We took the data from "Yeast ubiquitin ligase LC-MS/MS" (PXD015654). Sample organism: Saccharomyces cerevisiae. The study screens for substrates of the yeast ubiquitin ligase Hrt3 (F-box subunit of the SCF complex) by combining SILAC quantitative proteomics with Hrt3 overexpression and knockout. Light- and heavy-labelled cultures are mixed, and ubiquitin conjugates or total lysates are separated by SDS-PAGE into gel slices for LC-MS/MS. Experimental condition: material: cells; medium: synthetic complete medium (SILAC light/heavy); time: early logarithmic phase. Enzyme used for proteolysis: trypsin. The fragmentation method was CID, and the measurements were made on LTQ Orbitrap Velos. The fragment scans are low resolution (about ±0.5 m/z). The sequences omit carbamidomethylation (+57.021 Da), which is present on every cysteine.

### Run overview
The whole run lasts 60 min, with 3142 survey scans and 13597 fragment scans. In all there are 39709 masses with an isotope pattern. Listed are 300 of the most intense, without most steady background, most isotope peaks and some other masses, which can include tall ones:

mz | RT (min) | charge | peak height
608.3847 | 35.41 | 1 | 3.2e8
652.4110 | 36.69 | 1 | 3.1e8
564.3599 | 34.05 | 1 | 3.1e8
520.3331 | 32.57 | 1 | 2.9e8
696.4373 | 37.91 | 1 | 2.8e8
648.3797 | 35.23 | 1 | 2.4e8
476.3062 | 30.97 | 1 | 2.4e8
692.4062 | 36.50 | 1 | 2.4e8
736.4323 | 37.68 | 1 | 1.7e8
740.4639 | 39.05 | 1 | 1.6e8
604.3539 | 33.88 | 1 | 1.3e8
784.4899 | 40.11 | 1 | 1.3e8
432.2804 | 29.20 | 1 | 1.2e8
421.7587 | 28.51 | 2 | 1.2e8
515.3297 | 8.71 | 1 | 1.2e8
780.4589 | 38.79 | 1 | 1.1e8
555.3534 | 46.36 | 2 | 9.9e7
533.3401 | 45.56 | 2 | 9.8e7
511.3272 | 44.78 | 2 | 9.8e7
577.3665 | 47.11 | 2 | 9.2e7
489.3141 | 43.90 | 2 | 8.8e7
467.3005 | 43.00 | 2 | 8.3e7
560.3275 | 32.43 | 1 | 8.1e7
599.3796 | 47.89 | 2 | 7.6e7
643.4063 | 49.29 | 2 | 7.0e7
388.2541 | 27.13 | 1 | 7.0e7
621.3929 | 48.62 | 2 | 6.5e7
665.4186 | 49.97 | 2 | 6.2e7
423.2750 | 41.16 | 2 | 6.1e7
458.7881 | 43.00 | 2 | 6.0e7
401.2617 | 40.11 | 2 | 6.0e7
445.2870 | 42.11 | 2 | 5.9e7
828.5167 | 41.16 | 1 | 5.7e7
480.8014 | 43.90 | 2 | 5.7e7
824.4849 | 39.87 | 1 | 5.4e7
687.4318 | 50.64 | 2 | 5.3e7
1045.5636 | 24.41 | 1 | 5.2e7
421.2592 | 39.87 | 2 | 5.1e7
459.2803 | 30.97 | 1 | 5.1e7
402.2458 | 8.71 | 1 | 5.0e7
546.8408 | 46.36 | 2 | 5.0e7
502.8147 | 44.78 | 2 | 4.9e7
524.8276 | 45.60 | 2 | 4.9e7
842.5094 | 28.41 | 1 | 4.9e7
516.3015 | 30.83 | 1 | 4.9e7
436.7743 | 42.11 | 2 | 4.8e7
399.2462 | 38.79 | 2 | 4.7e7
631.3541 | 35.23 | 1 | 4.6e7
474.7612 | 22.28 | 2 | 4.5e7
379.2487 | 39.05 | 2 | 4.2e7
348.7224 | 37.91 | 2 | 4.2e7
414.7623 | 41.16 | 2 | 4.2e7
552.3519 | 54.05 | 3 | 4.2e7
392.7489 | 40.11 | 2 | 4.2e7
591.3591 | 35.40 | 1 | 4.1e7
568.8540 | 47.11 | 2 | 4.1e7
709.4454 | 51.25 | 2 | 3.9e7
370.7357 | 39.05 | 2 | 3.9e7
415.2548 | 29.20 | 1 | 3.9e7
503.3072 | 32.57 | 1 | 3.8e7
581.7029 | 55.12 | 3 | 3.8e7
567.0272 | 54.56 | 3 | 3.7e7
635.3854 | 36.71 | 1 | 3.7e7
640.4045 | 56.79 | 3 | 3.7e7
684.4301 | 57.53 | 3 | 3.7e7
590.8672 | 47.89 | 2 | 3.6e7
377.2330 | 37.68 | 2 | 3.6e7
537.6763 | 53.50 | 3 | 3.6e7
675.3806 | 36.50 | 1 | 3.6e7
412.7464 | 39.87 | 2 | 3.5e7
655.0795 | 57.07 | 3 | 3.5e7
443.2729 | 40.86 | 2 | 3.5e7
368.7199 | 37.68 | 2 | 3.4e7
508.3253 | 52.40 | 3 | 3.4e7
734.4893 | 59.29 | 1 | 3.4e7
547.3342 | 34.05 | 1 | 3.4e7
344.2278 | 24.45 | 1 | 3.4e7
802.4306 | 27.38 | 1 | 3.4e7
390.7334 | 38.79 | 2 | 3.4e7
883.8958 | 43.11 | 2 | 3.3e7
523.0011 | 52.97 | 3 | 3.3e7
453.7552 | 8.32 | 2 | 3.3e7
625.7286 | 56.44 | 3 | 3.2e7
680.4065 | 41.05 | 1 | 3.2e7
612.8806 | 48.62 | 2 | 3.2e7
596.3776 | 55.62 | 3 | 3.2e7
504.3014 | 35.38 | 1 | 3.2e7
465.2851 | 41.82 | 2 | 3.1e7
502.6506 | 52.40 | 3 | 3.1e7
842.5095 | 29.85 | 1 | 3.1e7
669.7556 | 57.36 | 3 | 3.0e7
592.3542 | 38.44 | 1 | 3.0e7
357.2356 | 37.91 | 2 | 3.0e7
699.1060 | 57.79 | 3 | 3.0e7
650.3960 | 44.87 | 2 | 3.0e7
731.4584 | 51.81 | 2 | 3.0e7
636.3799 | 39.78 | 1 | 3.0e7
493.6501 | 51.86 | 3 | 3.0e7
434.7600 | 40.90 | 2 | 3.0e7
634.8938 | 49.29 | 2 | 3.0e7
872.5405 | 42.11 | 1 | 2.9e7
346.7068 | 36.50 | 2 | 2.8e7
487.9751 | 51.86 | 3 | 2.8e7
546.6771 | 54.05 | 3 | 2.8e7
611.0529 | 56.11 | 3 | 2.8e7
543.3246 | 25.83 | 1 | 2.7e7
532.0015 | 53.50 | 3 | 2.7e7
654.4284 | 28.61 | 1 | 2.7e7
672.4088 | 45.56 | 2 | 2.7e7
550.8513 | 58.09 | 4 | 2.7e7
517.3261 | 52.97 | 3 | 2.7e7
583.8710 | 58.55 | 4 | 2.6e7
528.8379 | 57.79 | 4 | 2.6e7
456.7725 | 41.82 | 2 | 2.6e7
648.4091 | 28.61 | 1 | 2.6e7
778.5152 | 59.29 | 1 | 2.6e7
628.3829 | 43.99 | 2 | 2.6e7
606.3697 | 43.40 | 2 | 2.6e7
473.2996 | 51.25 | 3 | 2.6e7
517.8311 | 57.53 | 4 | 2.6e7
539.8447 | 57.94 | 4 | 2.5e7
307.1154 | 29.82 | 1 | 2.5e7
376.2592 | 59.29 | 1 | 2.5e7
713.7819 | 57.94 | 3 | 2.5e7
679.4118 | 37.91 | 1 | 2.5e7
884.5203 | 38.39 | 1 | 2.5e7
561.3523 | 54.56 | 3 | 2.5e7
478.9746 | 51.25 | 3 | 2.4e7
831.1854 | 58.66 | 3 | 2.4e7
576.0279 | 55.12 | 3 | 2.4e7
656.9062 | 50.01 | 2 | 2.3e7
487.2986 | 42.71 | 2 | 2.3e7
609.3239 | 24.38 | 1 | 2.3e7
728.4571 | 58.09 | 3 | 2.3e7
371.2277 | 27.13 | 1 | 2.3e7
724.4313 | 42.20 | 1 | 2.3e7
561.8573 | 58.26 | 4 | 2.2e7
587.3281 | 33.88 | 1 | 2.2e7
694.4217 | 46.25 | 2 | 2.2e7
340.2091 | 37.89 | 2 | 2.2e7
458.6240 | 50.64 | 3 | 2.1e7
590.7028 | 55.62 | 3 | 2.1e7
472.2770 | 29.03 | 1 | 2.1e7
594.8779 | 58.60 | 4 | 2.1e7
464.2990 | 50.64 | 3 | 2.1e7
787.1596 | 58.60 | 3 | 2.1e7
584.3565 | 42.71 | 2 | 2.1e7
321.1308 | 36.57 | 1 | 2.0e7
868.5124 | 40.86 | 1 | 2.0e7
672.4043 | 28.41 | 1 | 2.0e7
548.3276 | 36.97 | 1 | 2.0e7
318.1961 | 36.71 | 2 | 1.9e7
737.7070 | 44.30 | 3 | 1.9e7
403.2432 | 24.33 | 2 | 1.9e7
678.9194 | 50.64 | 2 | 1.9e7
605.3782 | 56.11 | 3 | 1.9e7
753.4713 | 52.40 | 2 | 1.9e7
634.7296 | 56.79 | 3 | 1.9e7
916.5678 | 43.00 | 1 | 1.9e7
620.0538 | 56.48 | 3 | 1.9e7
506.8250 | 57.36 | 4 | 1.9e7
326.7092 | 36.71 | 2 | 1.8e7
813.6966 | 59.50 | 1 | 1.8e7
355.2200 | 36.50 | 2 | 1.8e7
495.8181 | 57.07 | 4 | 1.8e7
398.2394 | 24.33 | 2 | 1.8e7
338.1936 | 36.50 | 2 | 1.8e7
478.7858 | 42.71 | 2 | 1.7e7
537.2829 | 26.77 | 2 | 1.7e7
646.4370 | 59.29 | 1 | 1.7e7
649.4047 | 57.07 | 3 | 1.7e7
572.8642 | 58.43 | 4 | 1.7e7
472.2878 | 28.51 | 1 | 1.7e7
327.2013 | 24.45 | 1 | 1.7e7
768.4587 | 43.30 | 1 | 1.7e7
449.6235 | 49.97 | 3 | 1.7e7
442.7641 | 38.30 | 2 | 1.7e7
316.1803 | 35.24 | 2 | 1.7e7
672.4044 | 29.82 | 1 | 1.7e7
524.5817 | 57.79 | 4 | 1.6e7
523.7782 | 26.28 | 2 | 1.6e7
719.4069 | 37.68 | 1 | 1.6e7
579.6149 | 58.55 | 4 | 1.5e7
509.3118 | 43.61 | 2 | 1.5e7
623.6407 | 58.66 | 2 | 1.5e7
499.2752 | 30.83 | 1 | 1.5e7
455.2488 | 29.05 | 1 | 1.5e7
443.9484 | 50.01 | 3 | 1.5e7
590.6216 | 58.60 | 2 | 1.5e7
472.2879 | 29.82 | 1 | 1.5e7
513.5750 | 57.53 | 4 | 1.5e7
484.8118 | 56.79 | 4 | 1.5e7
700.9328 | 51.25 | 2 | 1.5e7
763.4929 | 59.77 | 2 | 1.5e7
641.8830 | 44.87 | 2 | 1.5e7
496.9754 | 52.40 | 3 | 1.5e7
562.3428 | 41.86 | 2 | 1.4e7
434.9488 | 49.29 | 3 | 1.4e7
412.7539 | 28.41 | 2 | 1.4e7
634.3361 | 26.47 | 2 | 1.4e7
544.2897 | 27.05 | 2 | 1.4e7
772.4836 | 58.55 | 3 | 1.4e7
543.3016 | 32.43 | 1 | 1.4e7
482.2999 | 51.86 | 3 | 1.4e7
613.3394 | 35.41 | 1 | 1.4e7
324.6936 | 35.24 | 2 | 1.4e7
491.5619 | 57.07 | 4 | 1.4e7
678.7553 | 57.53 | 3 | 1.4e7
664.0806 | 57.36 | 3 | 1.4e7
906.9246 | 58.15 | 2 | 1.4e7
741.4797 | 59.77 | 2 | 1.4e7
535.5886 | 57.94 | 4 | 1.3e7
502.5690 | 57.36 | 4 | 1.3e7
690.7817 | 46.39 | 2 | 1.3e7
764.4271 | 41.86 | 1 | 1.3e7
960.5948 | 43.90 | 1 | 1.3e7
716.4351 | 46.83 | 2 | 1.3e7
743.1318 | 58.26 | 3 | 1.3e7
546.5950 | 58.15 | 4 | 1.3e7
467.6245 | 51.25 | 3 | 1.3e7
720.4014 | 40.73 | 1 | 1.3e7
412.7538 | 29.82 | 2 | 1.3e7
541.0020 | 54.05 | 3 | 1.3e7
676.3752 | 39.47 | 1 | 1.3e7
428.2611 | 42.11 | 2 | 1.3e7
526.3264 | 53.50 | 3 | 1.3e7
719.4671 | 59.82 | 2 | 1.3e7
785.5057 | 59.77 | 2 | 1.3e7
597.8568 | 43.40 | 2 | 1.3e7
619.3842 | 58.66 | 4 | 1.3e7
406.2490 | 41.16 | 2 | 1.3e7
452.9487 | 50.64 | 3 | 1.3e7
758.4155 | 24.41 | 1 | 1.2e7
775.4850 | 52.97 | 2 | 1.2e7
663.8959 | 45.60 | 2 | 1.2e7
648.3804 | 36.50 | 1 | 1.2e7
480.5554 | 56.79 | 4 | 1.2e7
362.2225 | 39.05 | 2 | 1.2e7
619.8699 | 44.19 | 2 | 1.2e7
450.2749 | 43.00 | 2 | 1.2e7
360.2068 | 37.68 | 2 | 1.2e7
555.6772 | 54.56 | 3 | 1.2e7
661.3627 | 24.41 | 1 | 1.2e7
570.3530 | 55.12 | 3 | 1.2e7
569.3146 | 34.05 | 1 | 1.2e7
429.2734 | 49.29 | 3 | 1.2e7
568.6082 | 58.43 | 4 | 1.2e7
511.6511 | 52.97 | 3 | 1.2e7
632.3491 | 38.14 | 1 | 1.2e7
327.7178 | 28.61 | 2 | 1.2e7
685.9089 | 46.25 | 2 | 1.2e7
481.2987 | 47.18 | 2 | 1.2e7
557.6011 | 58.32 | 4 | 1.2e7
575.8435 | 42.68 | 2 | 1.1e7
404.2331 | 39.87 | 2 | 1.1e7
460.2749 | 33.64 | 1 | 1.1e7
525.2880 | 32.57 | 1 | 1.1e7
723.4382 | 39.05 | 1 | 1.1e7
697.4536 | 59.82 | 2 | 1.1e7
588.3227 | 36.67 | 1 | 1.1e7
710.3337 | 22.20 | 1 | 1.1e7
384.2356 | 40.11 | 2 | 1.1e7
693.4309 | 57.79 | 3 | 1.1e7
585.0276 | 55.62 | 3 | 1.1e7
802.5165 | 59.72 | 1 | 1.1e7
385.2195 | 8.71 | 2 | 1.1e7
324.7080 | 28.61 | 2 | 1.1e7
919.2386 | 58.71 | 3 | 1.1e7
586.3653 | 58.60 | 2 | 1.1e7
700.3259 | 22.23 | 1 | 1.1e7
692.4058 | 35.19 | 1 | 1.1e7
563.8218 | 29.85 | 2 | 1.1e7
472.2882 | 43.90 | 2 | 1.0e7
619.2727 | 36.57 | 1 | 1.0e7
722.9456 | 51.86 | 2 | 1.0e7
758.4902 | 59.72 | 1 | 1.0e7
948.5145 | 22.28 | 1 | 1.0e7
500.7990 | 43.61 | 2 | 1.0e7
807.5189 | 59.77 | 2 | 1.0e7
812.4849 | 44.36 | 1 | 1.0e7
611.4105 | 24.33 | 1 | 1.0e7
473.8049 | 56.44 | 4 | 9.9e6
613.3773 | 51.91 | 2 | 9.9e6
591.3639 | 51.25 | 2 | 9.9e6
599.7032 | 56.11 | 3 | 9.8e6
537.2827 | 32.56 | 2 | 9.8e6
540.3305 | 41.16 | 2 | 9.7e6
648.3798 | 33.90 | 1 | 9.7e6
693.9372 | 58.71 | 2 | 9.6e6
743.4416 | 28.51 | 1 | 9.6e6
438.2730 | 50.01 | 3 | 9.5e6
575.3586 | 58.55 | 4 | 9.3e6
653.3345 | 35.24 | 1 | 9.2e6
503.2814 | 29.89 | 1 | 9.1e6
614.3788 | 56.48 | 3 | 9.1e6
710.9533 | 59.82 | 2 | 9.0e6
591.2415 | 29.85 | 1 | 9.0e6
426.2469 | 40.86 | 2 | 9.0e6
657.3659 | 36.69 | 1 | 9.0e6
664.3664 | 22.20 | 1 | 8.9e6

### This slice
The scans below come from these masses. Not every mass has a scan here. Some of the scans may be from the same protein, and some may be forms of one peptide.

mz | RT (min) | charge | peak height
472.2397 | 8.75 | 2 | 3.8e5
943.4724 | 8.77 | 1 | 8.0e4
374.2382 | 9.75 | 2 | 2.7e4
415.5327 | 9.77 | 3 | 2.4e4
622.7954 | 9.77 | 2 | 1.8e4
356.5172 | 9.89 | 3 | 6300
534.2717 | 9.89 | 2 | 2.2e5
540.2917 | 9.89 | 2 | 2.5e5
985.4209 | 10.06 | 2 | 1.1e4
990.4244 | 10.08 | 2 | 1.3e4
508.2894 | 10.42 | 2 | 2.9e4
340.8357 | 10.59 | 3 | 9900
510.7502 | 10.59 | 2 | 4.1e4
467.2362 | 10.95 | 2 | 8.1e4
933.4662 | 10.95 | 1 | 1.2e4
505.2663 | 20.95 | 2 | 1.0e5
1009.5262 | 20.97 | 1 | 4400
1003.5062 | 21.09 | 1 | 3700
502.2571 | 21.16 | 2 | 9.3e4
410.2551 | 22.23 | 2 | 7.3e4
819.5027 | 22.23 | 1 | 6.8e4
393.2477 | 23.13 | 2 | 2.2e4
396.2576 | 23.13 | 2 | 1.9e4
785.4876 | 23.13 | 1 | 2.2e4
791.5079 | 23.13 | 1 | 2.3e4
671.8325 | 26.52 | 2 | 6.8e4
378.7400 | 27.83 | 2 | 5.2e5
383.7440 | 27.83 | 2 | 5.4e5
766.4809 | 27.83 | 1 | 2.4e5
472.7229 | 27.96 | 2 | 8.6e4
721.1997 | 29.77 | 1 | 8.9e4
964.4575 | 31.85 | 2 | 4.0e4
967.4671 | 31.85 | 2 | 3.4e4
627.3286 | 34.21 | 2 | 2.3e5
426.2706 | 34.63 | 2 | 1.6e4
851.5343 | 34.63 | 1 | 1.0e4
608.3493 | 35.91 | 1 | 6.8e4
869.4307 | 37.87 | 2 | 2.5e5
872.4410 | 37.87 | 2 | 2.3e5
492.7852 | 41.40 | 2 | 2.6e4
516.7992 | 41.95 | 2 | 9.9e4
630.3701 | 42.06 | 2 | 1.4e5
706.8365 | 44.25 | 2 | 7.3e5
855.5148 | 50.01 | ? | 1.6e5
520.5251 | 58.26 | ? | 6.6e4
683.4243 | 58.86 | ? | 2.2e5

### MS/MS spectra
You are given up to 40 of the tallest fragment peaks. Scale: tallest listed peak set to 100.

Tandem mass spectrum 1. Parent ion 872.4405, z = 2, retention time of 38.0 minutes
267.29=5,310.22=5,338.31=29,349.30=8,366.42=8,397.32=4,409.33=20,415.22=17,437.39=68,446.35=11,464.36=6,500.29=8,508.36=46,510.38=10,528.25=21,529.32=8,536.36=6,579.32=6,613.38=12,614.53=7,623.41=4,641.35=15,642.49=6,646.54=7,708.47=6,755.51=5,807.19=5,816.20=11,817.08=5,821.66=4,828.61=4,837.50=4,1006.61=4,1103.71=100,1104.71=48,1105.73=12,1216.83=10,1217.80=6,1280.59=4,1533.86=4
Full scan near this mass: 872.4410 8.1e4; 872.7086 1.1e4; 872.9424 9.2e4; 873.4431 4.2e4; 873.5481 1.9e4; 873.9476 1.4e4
Assignments:
ion	m/z
y3	349.30
y4-H2O	446.35
y4	464.36
a5	500.29
b5-H2O	510.38
b5	528.25
b5 13C	529.32
y5	579.32
a6	613.38
b6-H2O	623.41
b6	641.35
b6 13C	642.49
y6	708.47
y15-H2O^2	807.19
y15^2	816.20
y7	821.66
y9	1006.61
y10	1103.71
y10 13C	1104.71
y11	1216.83
y11 13C	1217.80
b12	1280.59
y14	1533.86
Likeliest peptide: IPDSDIPANIEDDPVK[Label:13C(6)]
Posterior probability: 0.99
Source protein: Protein INO2 (INO2, P26798)

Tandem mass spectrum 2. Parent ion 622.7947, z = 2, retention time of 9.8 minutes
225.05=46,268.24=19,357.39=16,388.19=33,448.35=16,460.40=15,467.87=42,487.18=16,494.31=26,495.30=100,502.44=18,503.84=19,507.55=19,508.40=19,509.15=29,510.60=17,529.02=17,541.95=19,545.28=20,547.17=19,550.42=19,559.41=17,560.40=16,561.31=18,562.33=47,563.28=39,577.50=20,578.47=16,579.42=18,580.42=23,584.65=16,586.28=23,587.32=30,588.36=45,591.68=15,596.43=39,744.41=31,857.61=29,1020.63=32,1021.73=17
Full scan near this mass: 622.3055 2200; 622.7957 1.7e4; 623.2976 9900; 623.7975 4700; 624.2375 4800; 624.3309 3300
Assignments:
ion	m/z
b2	225.05
b3	388.19
y9^2	579.42
b5	588.36
y6	744.41
y7	857.61
y8	1020.63
y8 13C	1021.73
Likeliest peptide: SHYLSHCNVK
Posterior probability: 0.95
Source protein: Carbonic anhydrase (NCE103, P53615)

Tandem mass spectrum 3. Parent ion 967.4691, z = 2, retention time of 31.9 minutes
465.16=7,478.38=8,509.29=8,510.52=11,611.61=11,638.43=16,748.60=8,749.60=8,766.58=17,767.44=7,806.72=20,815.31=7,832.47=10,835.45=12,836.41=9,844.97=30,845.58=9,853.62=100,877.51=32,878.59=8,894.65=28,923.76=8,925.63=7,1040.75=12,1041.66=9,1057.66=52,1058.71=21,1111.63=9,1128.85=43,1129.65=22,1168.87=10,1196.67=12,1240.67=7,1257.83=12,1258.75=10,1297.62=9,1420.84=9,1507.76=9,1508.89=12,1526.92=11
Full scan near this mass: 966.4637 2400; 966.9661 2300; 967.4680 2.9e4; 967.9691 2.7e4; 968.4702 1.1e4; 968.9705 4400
Assignments:
ion	m/z
y4	510.52
y5	638.43
y6-H2O	748.60
y6	766.58
y6 13C	767.44
b7	806.72
y14^2	853.62
b8	877.51
b8 13C	878.59
y7	894.65
b9	1040.75
b9 13C	1041.66
y8	1057.66
y8 13C	1058.71
y9	1128.85
y9 13C	1129.65
b10	1168.87
y10-NH3	1240.67
y10	1257.83
y10 13C	1258.75
y11	1420.84
y12	1507.76
b13-NH3	1508.89
Likeliest peptide: LDPTSYEAYQQQTQQK[Label:13C(6)]
Posterior probability: 0.99
Source protein: Casein kinase I homolog 2 (YCK2, P23292)

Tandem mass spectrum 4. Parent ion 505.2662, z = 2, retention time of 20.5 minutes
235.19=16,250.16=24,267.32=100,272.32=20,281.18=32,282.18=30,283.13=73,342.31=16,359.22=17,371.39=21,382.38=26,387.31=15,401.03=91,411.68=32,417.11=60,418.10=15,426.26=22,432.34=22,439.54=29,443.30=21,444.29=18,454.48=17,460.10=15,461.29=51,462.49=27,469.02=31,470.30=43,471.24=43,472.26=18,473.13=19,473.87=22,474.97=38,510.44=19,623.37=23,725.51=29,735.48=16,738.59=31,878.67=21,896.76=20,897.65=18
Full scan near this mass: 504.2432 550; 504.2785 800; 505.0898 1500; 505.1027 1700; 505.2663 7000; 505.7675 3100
Assignments:
ion	m/z
y2	267.32
b3	272.32
y3	382.38
b4	387.31
y4	510.44
y5	623.37
b7-H2O	725.51
y6	738.59
y8	896.76
Likeliest peptide: IGTDIQDNK[Label:13C(6)]
Posterior probability: 0.99
Source protein: Farnesyl pyrophosphate synthase (ERG20, P08524)

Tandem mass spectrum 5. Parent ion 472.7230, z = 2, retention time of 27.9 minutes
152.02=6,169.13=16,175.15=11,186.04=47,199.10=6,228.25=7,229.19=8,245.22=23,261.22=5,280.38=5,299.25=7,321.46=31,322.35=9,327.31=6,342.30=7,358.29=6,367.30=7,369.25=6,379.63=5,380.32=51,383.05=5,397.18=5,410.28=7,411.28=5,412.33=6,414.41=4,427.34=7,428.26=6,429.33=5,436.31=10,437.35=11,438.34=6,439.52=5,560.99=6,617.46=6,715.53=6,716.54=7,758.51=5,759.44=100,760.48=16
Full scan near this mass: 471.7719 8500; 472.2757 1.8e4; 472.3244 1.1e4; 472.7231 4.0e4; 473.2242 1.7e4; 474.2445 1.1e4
Assignments: no ion series assigned
Likeliest peptide: no confident match

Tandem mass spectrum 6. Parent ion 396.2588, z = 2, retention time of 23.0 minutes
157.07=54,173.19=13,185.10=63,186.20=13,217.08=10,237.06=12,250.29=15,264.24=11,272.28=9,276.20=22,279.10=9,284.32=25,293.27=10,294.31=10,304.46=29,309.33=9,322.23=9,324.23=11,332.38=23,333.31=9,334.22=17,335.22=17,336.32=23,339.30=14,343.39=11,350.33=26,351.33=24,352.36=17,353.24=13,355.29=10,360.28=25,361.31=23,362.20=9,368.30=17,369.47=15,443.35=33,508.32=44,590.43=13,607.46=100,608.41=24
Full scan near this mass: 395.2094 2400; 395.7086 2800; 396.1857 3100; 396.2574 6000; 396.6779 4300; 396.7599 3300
Assignments:
ion	m/z
a2	157.07
b2	185.10
b3	284.32
y6^2	304.46
y3	309.33
b4	355.29
y5	508.32
y6	607.46
y6 13C	608.41
Likeliest peptide: ALVAQGVK[Label:13C(6)]
Posterior probability: 0.98
Source protein: NADP-specific glutamate dehydrogenase 1 (GDH1, P07262)

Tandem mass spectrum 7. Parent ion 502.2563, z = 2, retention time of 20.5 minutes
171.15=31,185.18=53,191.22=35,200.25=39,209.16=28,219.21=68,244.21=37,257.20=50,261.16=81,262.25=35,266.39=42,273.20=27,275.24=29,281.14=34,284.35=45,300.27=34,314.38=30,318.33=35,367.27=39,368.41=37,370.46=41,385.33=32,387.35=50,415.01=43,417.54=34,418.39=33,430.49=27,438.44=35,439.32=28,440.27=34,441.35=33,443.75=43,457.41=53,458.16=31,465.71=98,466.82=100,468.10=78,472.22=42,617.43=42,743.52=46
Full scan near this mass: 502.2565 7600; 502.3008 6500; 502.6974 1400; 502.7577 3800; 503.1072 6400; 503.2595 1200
Against scan 4, the neutral mass is about 6.02 Da lighter. Shared peaks include scan 4's b4. Shifted by that mass: scan 4's y2 to 261.16, y5 to 617.43.
Assignments:
ion	m/z
b2	171.15
a3	244.21
y2	261.16
b4	387.35
y7^2	417.54
y5	617.43
b7	743.52
Likeliest peptide: IGTDIQDNK
Posterior probability: 0.85
Not ruled out: another sequence or form (confidence 0.15)
Source protein: Farnesyl pyrophosphate synthase (ERG20, P08524)

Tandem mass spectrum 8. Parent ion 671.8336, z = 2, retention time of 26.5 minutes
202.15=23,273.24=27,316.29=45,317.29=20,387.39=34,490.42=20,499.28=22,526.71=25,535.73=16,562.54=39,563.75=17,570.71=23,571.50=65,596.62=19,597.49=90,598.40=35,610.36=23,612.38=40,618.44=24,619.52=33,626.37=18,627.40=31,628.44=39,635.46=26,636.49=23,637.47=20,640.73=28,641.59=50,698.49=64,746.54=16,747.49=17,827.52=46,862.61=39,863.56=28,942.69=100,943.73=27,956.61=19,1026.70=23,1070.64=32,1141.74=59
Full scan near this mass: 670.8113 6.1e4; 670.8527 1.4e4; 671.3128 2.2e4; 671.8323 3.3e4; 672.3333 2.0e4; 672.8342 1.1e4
Assignments:
ion	m/z
b2	202.15
b3	273.24
y2	316.29
y3	387.39
b5-NH3	499.28
y9^2	535.73
y10^2	571.50
y5	597.49
y5 13C	598.40
y11^2	628.44
y6	698.49
b7	746.54
y7	827.52
y8	942.69
y8 13C	943.73
b9	956.61
y9	1070.64
y10	1141.74
Likeliest peptide: SNAQDETPIAYK[Label:13C(6)]
Posterior probability: 0.99
Source protein: GTPase-activating protein BEM2/IPL2 (BEM2, P39960)

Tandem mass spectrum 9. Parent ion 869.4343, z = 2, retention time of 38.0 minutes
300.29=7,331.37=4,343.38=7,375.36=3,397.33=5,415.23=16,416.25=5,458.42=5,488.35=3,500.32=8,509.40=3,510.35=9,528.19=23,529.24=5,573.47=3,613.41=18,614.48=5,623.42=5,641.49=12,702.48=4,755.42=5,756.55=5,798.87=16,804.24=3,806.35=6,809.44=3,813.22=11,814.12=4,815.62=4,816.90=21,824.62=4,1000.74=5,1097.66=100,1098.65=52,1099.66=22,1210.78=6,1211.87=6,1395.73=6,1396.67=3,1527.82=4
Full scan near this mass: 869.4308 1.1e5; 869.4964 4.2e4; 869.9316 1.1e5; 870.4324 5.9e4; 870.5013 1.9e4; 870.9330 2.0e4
Against scan 1, the neutral mass is about 6.01 Da lighter. The peaks in common include that scan's b5 and b6. Shifted by that mass: scan 1's y3 to 343.38, y4 to 458.42, y5 to 573.47, y6 to 702.48, y7 to 815.62.
Assignments:
ion	m/z
y3	343.38
y4	458.42
a5	500.32
b5-H2O	510.35
b5	528.19
b5 13C	529.24
y5	573.47
a6	613.41
b6-H2O	623.42
b6	641.49
y6	702.48
b8	809.44
y15^2	813.22
y7	815.62
y9	1000.74
y10	1097.66
y10 13C	1098.65
y11	1210.78
y11 13C	1211.87
b13	1395.73
b13 13C	1396.67
y14	1527.82
Likeliest peptide: IPDSDIPANIEDDPVK
Posterior probability: 0.99
Source protein: Protein INO2 (INO2, P26798)

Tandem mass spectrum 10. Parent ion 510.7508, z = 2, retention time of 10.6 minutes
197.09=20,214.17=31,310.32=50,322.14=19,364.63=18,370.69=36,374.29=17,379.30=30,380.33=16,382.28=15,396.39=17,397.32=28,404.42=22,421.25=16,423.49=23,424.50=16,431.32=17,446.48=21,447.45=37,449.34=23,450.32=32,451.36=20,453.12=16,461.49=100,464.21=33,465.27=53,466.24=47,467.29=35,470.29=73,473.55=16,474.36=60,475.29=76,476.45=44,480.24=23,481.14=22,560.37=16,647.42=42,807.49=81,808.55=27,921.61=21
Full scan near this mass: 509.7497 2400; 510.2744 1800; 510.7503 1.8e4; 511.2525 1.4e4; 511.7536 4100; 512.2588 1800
Assignments:
ion	m/z
b2-NH3	197.09
b2	214.17
y2	310.32
b3	374.29
y6^2	404.42
y3	423.49
y7^2 or b4	461.49
y4	560.37
y5	647.42
y6	807.49
y6 13C	808.55
y7	921.61
Likeliest peptide: VNCSHLYK
Posterior probability: 0.99
Source protein: Carbonic anhydrase (NCE103, P53615)

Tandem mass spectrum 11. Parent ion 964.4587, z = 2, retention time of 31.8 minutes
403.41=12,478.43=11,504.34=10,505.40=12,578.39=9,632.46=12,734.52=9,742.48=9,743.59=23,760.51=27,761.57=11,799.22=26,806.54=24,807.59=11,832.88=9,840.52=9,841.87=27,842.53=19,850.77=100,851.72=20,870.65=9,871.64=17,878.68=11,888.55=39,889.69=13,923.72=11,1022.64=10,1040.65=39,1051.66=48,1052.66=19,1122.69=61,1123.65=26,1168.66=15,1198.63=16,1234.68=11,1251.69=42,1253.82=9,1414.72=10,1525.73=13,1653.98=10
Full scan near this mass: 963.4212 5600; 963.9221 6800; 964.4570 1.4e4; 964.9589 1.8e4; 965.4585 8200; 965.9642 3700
Against scan 3, this peptide measures about 6.02 Da lighter. The peaks in common include that scan's b7, b9 and b10. Shifted by that mass: scan 3's y4 to 504.34, y5 to 632.46, y6 to 760.51, y7 to 888.55, y8 to 1051.66.
Assignments:
ion	m/z
y3	403.41
y4	504.34
y5	632.46
y6-H2O or y12-H2O^2	742.48
y6-NH3	743.59
y6	760.51
y6 13C	761.57
b7	806.54
b7 13C	807.59
y14^2	850.77
y7-H2O	870.65
y7-NH3	871.64
y7	888.55
y7 13C	889.69
b9-H2O	1022.64
b9	1040.65
y8	1051.66
y8 13C	1052.66
y9	1122.69
y9 13C	1123.65
b10	1168.66
y10-NH3	1234.68
y10	1251.69
y11	1414.72
b13	1525.73
b14	1653.98
Likeliest peptide: LDPTSYEAYQQQTQQK
Posterior probability: 0.99
Source protein: Casein kinase I homolog 2 (YCK2, P23292)

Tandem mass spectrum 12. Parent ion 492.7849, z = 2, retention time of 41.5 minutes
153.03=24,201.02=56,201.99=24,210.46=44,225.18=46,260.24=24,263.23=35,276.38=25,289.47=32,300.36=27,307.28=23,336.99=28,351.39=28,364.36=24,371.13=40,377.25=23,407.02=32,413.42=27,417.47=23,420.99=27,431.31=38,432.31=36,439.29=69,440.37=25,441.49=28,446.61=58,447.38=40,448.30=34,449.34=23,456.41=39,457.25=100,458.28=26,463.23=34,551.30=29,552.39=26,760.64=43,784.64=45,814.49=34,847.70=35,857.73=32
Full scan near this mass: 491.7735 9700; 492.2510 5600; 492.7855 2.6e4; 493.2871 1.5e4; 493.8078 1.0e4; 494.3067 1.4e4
Assignments:
ion	m/z
y1	153.03
b2	225.18
y2	300.36
y5^2	307.28
y6	760.64
y7	847.70
Likeliest peptide: HSFIVTFK[Label:13C(6)]
Posterior probability: 0.70
Not ruled out: another sequence or form (confidence 0.30)
Source protein: Farnesyl pyrophosphate synthase (ERG20, P08524), if the peptide is right

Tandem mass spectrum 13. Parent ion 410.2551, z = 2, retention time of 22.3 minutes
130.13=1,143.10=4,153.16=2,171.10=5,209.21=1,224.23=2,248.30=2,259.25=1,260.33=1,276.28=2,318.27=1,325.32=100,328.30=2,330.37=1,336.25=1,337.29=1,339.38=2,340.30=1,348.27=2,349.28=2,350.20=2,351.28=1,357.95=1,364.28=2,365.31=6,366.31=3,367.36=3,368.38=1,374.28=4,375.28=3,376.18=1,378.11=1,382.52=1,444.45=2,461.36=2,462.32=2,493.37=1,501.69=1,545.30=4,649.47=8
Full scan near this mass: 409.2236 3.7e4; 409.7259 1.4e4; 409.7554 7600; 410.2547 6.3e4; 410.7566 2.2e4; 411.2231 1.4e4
Assignments:
ion	m/z
a2	143.10
b2	171.10
y6^2	325.32
b4-H2O	349.28
y3-H2O	364.28
y3-NH3	365.31
b4	367.36
y6	649.47
Likeliest peptide: GIPVAQTK[Label:13C(6)]
Posterior probability: 0.99
Source protein: Argininosuccinate synthase (ARG1, P22768)

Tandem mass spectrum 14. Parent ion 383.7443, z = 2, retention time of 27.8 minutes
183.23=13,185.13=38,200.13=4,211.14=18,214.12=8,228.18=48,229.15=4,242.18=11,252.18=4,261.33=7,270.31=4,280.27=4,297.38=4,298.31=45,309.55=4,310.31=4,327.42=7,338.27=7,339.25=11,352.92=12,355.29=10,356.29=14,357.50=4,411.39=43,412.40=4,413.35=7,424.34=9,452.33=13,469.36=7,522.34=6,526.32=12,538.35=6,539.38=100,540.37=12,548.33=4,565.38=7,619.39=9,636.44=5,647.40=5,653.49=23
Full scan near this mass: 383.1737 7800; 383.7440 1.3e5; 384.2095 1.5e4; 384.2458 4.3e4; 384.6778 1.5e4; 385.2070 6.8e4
Assignments:
ion	m/z
y1	185.13
a3	214.12
b3	242.18
y2-H2O	280.27
y2	298.31
b4-H2O	338.27
b4-NH3	339.25
b4	356.29
y3	411.39
y3 13C	412.40
b5-NH3	452.33
b5	469.36
b6-NH3	565.38
Likeliest peptide: VAANLLR[Label:13C(6)15N(4)]
Posterior probability: 0.95
Source protein: DNA replication licensing factor MCM3 (MCM3, P24279)

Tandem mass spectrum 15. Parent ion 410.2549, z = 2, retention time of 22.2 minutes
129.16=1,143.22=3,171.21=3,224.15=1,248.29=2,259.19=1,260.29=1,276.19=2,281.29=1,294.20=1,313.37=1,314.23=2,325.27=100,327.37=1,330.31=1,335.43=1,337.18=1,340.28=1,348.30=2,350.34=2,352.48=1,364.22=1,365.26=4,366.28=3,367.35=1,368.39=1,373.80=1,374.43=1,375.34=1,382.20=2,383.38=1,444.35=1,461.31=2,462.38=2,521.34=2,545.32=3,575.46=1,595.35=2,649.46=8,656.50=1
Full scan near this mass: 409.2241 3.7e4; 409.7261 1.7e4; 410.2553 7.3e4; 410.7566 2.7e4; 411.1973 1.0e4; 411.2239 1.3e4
Assignments:
ion	m/z
a2	143.22
b2	171.21
y6^2	325.27
y3-NH3	365.26
Likeliest peptide: GIPVAQTK[Label:13C(6)]
Posterior probability: 0.95
Source protein: Argininosuccinate synthase (ARG1, P22768)

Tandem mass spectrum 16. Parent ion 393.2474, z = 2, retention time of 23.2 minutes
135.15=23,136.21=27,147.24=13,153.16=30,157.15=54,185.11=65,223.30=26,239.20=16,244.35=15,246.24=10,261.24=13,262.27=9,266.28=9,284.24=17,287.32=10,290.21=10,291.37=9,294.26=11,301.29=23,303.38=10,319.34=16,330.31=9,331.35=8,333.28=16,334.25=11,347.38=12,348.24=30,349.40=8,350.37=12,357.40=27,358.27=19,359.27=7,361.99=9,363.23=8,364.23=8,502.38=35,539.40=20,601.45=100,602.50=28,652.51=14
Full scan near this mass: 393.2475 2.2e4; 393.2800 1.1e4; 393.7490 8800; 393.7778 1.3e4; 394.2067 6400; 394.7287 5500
Relative to scan 6, the neutral mass is about 6.02 Da lighter. Recurring here: that scan's b2 and b3. Moved by the same mass, divided by the ion's charge: scan 6's y3 to 303.38, y5 to 502.38, y6 to 601.45, y6^2 to 301.29.
Assignments:
ion	m/z
y1	147.24
a2	157.15
b2	185.11
y2	246.24
b3-H2O	266.28
b3	284.24
y6^2	301.29
y3	303.38
y5	502.38
y6	601.45
y6 13C	602.50
Likeliest peptide: ALVAQGVK
Posterior probability: 0.99
Source protein: NADP-specific glutamate dehydrogenase 1 (GDH1, P07262)

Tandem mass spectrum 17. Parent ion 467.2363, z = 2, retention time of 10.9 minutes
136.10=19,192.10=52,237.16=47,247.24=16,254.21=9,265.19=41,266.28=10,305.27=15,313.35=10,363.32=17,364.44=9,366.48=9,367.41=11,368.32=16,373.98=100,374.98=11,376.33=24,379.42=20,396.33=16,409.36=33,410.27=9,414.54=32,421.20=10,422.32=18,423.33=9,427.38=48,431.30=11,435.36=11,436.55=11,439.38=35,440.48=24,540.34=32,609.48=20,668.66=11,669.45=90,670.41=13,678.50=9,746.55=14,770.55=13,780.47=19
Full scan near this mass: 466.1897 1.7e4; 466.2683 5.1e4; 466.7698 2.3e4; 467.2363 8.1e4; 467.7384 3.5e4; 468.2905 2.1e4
Assignments:
ion	m/z
a2	237.16
b2-H2O	247.24
b2	265.19
y2	313.35
b3-H2O	376.33
y3-H2O	409.36
y3-H2O 13C	410.27
y3	427.38
y4	540.34
y5	669.45
y5 13C	670.41
y6	770.55
Likeliest peptide: YTELNQR[Label:13C(6)15N(4)]
Posterior probability: 0.99
Source protein: Protein INO2 (INO2, P26798)

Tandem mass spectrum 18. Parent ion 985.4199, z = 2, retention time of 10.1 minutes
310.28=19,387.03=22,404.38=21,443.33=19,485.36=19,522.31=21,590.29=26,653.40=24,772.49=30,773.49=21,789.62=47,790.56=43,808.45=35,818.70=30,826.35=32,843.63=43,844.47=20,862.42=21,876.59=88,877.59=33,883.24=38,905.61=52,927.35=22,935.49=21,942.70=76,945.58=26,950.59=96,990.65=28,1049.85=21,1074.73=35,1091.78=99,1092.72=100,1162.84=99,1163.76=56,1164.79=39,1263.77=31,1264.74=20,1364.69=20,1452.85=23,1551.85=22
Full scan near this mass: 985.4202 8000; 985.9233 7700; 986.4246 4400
Assignments:
ion	m/z
y4	404.38
y5-H2O	485.36
y8-NH3	772.49
y8	789.62
b8	808.45
b9-NH3	862.42
y9	876.59
y9 13C	877.59
y10	990.65
y11	1091.78
y12	1162.84
y12 13C	1163.76
y13	1263.77
y13 13C	1264.74
y14	1364.69
Likeliest peptide: NDDSSSTTATNSGNDVASAR
Posterior probability: 0.90
Source protein: GTPase-activating protein BEM2/IPL2 (BEM2, P39960)

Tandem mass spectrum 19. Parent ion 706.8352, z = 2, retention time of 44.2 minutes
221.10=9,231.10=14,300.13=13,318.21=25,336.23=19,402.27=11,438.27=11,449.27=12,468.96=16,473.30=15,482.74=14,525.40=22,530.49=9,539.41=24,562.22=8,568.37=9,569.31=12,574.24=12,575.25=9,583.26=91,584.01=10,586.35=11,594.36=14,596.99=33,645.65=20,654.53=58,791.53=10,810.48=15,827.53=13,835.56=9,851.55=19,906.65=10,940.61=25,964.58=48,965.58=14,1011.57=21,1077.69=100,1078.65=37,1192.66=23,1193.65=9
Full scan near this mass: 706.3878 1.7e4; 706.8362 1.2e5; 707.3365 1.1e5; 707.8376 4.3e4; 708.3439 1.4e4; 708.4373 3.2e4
Assignments:
ion	m/z
y2	221.10
y3-H2O	318.21
y3	336.23
b4	402.27
y4	449.27
b5	473.30
b10^2	539.41
b6-H2O	568.37
b6-NH3	569.31
b6	586.35
b11^2	596.99
b12^2 or y12-H2O^2	654.53
y7-NH3	810.48
y7	827.53
b8	851.55
y8	940.61
b9	964.58
b9 13C	965.58
y9	1011.57
b10	1077.69
b10 13C	1078.65
b11	1192.66
b11 13C	1193.65
Likeliest peptide: SANEALQHILDDS
Posterior probability: 0.99
Source protein: Protein INO2 (INO2, P26798)

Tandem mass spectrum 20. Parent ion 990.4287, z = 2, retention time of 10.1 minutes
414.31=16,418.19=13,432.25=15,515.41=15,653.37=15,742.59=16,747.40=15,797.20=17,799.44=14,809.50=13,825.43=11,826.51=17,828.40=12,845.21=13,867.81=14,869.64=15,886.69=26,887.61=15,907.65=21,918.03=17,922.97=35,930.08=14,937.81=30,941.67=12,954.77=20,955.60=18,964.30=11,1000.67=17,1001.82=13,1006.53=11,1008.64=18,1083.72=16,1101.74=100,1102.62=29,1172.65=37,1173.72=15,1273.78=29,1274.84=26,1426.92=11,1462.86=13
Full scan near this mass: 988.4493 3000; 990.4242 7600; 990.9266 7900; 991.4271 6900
Against scan 18, the neutral mass is about 10.02 Da heavier. Shifted by that mass: scan 18's y8 to 799.44, y9 to 886.69, y10 to 1000.67, y11 to 1101.74, y12 to 1172.65.
Assignments:
ion	m/z
b4-H2O	414.31
b4	432.25
y7	742.59
y8	799.44
y9-NH3	869.64
y9	886.69
y9 13C	887.61
y10	1000.67
y10 13C	1001.82
y11-H2O	1083.72
y11	1101.74
y11 13C	1102.62
y12	1172.65
y12 13C	1173.72
y13	1273.78
y13 13C	1274.84
Likeliest peptide: NDDSSSTTATNSGNDVASAR[Label:13C(6)15N(4)]
Posterior probability: 0.90
Source protein: GTPase-activating protein BEM2/IPL2 (BEM2, P39960)

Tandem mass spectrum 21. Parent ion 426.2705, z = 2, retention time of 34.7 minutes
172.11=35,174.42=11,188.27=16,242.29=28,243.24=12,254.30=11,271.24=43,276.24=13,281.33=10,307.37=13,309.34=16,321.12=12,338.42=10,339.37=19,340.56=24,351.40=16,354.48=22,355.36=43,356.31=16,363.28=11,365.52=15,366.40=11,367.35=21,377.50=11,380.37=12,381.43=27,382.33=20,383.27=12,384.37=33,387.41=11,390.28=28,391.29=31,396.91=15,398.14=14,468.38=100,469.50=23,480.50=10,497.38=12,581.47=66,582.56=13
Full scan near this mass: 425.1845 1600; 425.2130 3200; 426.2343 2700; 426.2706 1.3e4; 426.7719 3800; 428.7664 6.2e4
Assignments:
ion	m/z
b2	172.11
y2	242.29
b3	271.24
y3	355.36
b4	384.37
y4	468.38
y4 13C	469.50
b5	497.38
y5	581.47
y5 13C	582.56
Likeliest peptide: GNVIILGR[Label:13C(6)15N(4)]
Posterior probability: 0.99
Source protein: Argininosuccinate synthase (ARG1, P22768)

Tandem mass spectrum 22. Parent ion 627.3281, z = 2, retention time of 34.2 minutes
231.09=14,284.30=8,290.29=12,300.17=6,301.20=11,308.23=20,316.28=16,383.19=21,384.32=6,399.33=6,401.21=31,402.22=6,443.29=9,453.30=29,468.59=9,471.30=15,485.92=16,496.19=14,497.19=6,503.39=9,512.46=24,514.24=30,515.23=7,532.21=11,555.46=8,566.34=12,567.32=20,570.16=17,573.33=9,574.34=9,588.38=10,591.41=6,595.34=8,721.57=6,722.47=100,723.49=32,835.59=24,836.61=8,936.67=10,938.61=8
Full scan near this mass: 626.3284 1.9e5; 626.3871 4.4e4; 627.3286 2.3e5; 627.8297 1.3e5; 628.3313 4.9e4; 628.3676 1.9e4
Assignments:
ion	m/z
b2	231.09
a3	290.29
b3-H2O	300.17
y2	316.28
b4-H2O	401.21
b4-H2O 13C	402.22
y3	453.30
y9^2	512.46
b5-H2O	514.24
b5-H2O 13C	515.23
b5	532.21
y4	566.34
y6	722.47
y6 13C	723.49
y7	835.59
y7 13C	836.61
y8	936.67
b9	938.61
Likeliest peptide: DDSTIVGLHYK[Label:13C(6)]
Posterior probability: 0.99
Source protein: Casein kinase I homolog 2 (YCK2, P23292) (or a close relative)

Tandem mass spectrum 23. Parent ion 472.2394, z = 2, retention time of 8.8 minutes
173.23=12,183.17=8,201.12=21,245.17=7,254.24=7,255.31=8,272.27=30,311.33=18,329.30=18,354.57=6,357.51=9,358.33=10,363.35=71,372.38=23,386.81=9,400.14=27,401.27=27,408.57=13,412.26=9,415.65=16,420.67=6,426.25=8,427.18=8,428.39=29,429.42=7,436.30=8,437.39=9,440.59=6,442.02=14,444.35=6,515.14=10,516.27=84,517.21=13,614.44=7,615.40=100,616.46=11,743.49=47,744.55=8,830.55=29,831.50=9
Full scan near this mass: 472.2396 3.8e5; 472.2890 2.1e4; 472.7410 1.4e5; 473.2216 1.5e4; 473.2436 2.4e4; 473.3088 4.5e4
Assignments:
ion	m/z
a2	173.23
b2-H2O	183.17
b2	201.12
y2-H2O	254.24
y2-NH3	255.31
y2	272.27
b3-H2O	311.33
b3	329.30
y6-H2O^2	363.35
y6^2	372.38
y3	401.27
b4	428.39
b4 13C	429.42
y4	516.27
y4 13C	517.21
y5	615.40
y5 13C	616.46
y6	743.49
y6 13C	744.55
y7	830.55
y7 13C	831.50
Likeliest peptide: ISQVDESR[Label:13C(6)15N(4)]
Posterior probability: 0.99
Source protein: Farnesyl pyrophosphate synthase (ERG20, P08524)

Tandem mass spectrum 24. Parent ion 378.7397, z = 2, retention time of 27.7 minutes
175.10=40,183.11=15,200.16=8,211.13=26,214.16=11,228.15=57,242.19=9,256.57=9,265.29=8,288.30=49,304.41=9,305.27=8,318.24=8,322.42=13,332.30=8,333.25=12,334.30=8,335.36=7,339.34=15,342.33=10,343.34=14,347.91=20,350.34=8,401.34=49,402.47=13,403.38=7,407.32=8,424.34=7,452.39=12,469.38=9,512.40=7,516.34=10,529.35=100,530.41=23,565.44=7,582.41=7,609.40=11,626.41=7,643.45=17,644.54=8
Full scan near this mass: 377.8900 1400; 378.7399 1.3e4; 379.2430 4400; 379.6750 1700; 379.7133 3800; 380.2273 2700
Assignments:
ion	m/z
y1	175.10
a3	214.16
b3	242.19
y2	288.30
y6^2	343.34
y3	401.34
y3 13C	402.47
b5-NH3	452.39
b5	469.38
b6-NH3	565.44
b6	582.41
Likeliest peptide: AGLNIIR
Posterior probability: 0.75
Not ruled out: another sequence or form (confidence 0.25)

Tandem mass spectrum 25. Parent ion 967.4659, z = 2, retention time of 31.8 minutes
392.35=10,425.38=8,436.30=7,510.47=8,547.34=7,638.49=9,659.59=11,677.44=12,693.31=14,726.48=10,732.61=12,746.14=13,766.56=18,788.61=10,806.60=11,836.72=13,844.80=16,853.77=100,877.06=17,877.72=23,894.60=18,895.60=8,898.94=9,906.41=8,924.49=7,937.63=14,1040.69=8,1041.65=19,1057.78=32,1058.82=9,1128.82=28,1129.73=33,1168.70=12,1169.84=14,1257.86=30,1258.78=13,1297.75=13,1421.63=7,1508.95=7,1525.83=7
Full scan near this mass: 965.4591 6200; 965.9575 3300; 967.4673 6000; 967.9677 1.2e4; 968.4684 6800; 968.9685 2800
The same precursor as scan 3 and at about the same time. Shared peaks include scan 3's y4, y5, y6, y7, y8, y9, y10 and y14^2.
Assignments:
ion	m/z
y3-NH3	392.35
y4	510.47
y5	638.49
b6-H2O	659.59
b6	677.44
y6	766.56
b7-H2O	788.61
b7	806.60
y14-H2O^2	844.80
y14^2	853.77
b8 or y7-NH3	877.72
y7	894.60
y7 13C	895.60
b9	1040.69
y8	1057.78
y8 13C	1058.82
y9	1128.82
b10	1168.70
y10	1257.86
y10 13C	1258.78
b13-NH3	1508.95
b13	1525.83
Likeliest peptide: LDPTSYEAYQQQTQQK[Label:13C(6)]
Posterior probability: 0.99
Source protein: Casein kinase I homolog 2 (YCK2, P23292)

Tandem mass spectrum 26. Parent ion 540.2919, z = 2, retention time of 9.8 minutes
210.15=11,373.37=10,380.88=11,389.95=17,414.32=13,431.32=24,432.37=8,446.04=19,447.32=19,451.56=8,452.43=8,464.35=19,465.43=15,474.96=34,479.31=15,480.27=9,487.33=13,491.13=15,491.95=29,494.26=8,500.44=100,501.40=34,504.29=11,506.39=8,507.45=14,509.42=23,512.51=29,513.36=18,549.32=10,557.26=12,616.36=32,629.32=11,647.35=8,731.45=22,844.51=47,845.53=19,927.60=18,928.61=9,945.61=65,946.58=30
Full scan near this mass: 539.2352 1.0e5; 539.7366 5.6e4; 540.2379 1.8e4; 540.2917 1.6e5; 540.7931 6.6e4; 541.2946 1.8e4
Assignments:
ion	m/z
y2	210.15
y3	373.37
b4-NH3	447.32
b4	464.35
y4	487.33
y5	616.36
y6	731.45
y7	844.51
y7 13C	845.53
b8	927.60
b8 13C	928.61
y8	945.61
y8 13C	946.58
Likeliest peptide: K[Label:13C(6)]TLDENYGK[Label:13C(6)]
Posterior probability: 0.99
Source protein: Farnesyl pyrophosphate synthase (ERG20, P08524)

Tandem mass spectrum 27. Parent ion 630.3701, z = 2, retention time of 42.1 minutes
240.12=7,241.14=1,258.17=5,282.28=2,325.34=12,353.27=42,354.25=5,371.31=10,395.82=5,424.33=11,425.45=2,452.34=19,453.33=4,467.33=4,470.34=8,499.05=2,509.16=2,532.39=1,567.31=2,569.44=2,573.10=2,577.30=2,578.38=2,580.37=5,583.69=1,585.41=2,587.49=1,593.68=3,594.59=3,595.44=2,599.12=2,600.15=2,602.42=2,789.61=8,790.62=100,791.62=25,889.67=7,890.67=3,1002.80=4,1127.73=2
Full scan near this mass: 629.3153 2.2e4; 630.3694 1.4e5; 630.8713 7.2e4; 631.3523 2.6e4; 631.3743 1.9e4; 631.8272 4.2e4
Assignments:
ion	m/z
b2-H2O	240.12
b2	258.17
y2	282.28
y3	353.27
b3	371.31
y7^2	395.82
b4-H2O	452.34
y4	467.33
b4	470.34
b5	567.31
y5	580.37
y7	790.62
y7 13C	791.62
y9	1002.80
Likeliest peptide: EQIVPILNAPR[Label:13C(6)15N(4)]
Posterior probability: 0.99
Source protein: Dolichyl-diphosphooligosaccharide--protein glycosyltransferase subunit WBP1 (WBP1, P33767)

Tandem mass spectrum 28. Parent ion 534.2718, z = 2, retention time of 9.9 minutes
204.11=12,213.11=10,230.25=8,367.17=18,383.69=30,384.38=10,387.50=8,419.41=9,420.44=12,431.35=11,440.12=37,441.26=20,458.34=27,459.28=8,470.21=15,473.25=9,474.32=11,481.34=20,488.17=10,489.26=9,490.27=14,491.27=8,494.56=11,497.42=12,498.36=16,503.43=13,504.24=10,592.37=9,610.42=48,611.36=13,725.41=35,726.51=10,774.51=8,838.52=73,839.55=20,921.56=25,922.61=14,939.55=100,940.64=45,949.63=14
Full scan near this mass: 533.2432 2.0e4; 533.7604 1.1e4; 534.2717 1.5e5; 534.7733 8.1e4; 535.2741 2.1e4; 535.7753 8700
Assignments:
ion	m/z
y2	204.11
b2	230.25
y3	367.17
b4	458.34
b4 13C	459.28
y4	481.34
y5-H2O	592.37
y5	610.42
y5 13C	611.36
y6	725.41
y6 13C	726.51
y7	838.52
y7 13C	839.55
b8	921.56
b8 13C	922.61
y8	939.55
y8 13C	940.64
Likeliest peptide: KTLDENYGK
Posterior probability: 0.99
Source protein: Farnesyl pyrophosphate synthase (ERG20, P08524)

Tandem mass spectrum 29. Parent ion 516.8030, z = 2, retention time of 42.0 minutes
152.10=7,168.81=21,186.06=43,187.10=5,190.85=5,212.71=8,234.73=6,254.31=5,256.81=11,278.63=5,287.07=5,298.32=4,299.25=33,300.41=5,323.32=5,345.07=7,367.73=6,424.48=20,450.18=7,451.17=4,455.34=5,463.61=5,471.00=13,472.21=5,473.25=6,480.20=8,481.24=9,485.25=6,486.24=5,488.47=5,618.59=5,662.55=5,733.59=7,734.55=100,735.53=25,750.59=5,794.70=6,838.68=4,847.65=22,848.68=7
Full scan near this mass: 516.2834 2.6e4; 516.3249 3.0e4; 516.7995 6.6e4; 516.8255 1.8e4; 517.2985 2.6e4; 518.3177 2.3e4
Assignments:
ion	m/z
b2	186.06
b3	299.25
y3	323.32
y7^2	424.48
y8^2	488.47
y6	734.55
y6 13C	735.53
y7	847.65
y7 13C	848.68
Likeliest peptide: GQLPWQGLK[Label:13C(6)]
Posterior probability: 0.90
Source protein: Casein kinase I homolog 2 (YCK2, P23292)

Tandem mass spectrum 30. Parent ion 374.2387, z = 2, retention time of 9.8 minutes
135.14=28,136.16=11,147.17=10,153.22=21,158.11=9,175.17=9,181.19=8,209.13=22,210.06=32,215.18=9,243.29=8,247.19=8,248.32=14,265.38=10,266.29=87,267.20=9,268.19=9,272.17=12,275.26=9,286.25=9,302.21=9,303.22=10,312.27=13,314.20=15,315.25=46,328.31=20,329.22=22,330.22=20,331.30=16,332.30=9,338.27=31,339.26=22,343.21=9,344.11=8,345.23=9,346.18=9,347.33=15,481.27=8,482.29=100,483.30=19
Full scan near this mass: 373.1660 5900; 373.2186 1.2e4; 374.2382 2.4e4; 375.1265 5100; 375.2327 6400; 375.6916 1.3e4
Assignments:
ion	m/z
y1-H2O	135.14
y1	153.22
y2-H2O	248.32
y2	266.29
b3	286.25
y3-H2O	347.33
b5	482.29
b5 13C	483.30
Likeliest peptide: IDGPVIK[Label:13C(6)]
Posterior probability: 0.85
Not ruled out: another sequence or form (confidence 0.15)
Source protein: GTPase-activating protein BEM2/IPL2 (BEM2, P39960)

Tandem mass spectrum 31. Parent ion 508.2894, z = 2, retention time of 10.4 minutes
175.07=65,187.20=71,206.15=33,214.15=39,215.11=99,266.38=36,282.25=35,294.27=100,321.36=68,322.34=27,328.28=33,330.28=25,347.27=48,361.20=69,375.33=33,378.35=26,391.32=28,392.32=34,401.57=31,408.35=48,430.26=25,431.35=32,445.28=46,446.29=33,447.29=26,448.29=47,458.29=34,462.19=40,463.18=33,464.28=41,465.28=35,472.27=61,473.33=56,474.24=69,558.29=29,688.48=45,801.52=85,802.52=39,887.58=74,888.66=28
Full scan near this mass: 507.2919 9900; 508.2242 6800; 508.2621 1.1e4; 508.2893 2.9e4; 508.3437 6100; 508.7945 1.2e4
Assignments:
ion	m/z
b4	328.28
y3-NH3	330.28
y3	347.27
y5-NH3	558.29
y6	688.48
y9	887.58
y9 13C	888.66
Likeliest peptide: KGAAIVEAEK
Posterior probability: 0.80
Not ruled out: another sequence or form (confidence 0.20)
Source protein: Cell membrane protein YLR413W (YLR413W, Q06689), if the peptide is right

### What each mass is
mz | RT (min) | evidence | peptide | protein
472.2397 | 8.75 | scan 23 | ISQVDESR[Label:13C(6)15N(4)] | ERG20
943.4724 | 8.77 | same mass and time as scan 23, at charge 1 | ISQVDESR[Label:13C(6)15N(4)] | ERG20
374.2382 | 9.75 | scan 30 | IDGPVIK[Label:13C(6)] | BEM2
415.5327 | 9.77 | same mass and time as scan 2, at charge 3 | SHYLSHCNVK | NCE103
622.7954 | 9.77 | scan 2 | SHYLSHCNVK | NCE103
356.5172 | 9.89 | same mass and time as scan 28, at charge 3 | KTLDENYGK | ERG20
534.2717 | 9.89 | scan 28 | KTLDENYGK | ERG20
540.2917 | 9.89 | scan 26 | K[Label:13C(6)]TLDENYGK[Label:13C(6)] | ERG20
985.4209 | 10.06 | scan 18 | NDDSSSTTATNSGNDVASAR | BEM2
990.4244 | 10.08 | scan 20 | NDDSSSTTATNSGNDVASAR[Label:13C(6)15N(4)] | BEM2
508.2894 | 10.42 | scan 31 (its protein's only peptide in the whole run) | KGAAIVEAEK (uncertain) | YLR413W, if the peptide is right (rests on one peptide)
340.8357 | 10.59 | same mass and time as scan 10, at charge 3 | VNCSHLYK | NCE103
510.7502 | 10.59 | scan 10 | VNCSHLYK | NCE103
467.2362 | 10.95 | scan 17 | YTELNQR[Label:13C(6)15N(4)] | INO2
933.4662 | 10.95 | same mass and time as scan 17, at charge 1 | YTELNQR[Label:13C(6)15N(4)] | INO2
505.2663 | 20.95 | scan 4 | IGTDIQDNK[Label:13C(6)] | ERG20
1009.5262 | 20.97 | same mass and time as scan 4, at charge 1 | IGTDIQDNK[Label:13C(6)] | ERG20
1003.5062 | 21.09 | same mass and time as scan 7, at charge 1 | IGTDIQDNK | ERG20
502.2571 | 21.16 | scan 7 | IGTDIQDNK | ERG20
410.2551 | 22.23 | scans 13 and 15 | GIPVAQTK[Label:13C(6)] | ARG1
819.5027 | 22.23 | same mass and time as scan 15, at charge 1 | GIPVAQTK[Label:13C(6)] | ARG1
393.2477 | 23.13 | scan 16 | ALVAQGVK | GDH1
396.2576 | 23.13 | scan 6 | ALVAQGVK[Label:13C(6)] | GDH1
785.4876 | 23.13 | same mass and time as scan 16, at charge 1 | ALVAQGVK | GDH1
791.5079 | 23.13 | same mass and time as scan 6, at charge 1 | ALVAQGVK[Label:13C(6)] | GDH1
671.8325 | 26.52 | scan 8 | SNAQDETPIAYK[Label:13C(6)] | BEM2
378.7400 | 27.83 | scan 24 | AGLNIIR (uncertain) | -
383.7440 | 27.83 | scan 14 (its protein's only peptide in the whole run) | VAANLLR[Label:13C(6)15N(4)] | MCM3 (rests on one peptide)
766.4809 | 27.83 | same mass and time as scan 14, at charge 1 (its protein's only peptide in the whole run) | VAANLLR[Label:13C(6)15N(4)] | MCM3 (rests on one peptide)
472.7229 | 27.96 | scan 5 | unlabelled | -
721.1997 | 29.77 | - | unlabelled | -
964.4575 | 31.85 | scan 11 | LDPTSYEAYQQQTQQK | YCK2
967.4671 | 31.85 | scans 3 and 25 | LDPTSYEAYQQQTQQK[Label:13C(6)] | YCK2
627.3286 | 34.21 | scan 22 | DDSTIVGLHYK[Label:13C(6)] | YCK2 (or a close relative)
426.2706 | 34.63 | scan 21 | GNVIILGR[Label:13C(6)15N(4)] | ARG1
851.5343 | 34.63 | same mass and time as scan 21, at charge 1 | GNVIILGR[Label:13C(6)15N(4)] | ARG1
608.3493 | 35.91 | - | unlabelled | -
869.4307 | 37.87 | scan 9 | IPDSDIPANIEDDPVK | INO2
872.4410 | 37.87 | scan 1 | IPDSDIPANIEDDPVK[Label:13C(6)] | INO2
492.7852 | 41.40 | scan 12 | HSFIVTFK[Label:13C(6)] (uncertain) | ERG20, if the peptide is right
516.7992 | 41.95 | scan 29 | GQLPWQGLK[Label:13C(6)] | YCK2
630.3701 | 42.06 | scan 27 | EQIVPILNAPR[Label:13C(6)15N(4)] | WBP1
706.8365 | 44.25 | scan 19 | SANEALQHILDDS | INO2
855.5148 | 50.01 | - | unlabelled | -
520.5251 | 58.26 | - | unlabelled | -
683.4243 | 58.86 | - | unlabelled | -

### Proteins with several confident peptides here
- Scans 1, 9, 17 and 19: 3 peptides of Protein INO2 (INO2, P26798). These scans cover residues 163-169, 220-235 and 292-304 of its 304 residues.
- Scans 2 and 10: 2 peptides of Carbonic anhydrase (NCE103, P53615). These scans cover residues 132-139 and 165-174 of its 221 residues.
- Scans 3, 11, 22, 25 and 29: 3 peptides of Casein kinase I homolog 2 (YCK2, P23292). These scans cover residues 67-77, 278-286 and 466-481 of its 546 residues. 1 of the peptides could also come from a close relative.
- Scans 4, 7, 23, 26 and 28: 3 peptides of Farnesyl pyrophosphate synthase (ERG20, P08524). These scans cover residues 255-263, 281-289 and 326-333 of its 352 residues. Scan 12 may belong here too.
- Scans 8, 18, 20 and 30: 3 peptides of GTPase-activating protein BEM2/IPL2 (BEM2, P39960). These scans cover residues 141-152, 286-305 and 961-967 of its 2167 residues.
- Scans 13, 15 and 21: 2 peptides of Argininosuccinate synthase (ARG1, P22768). These scans cover residues 167-174 and 360-367 of its 420 residues.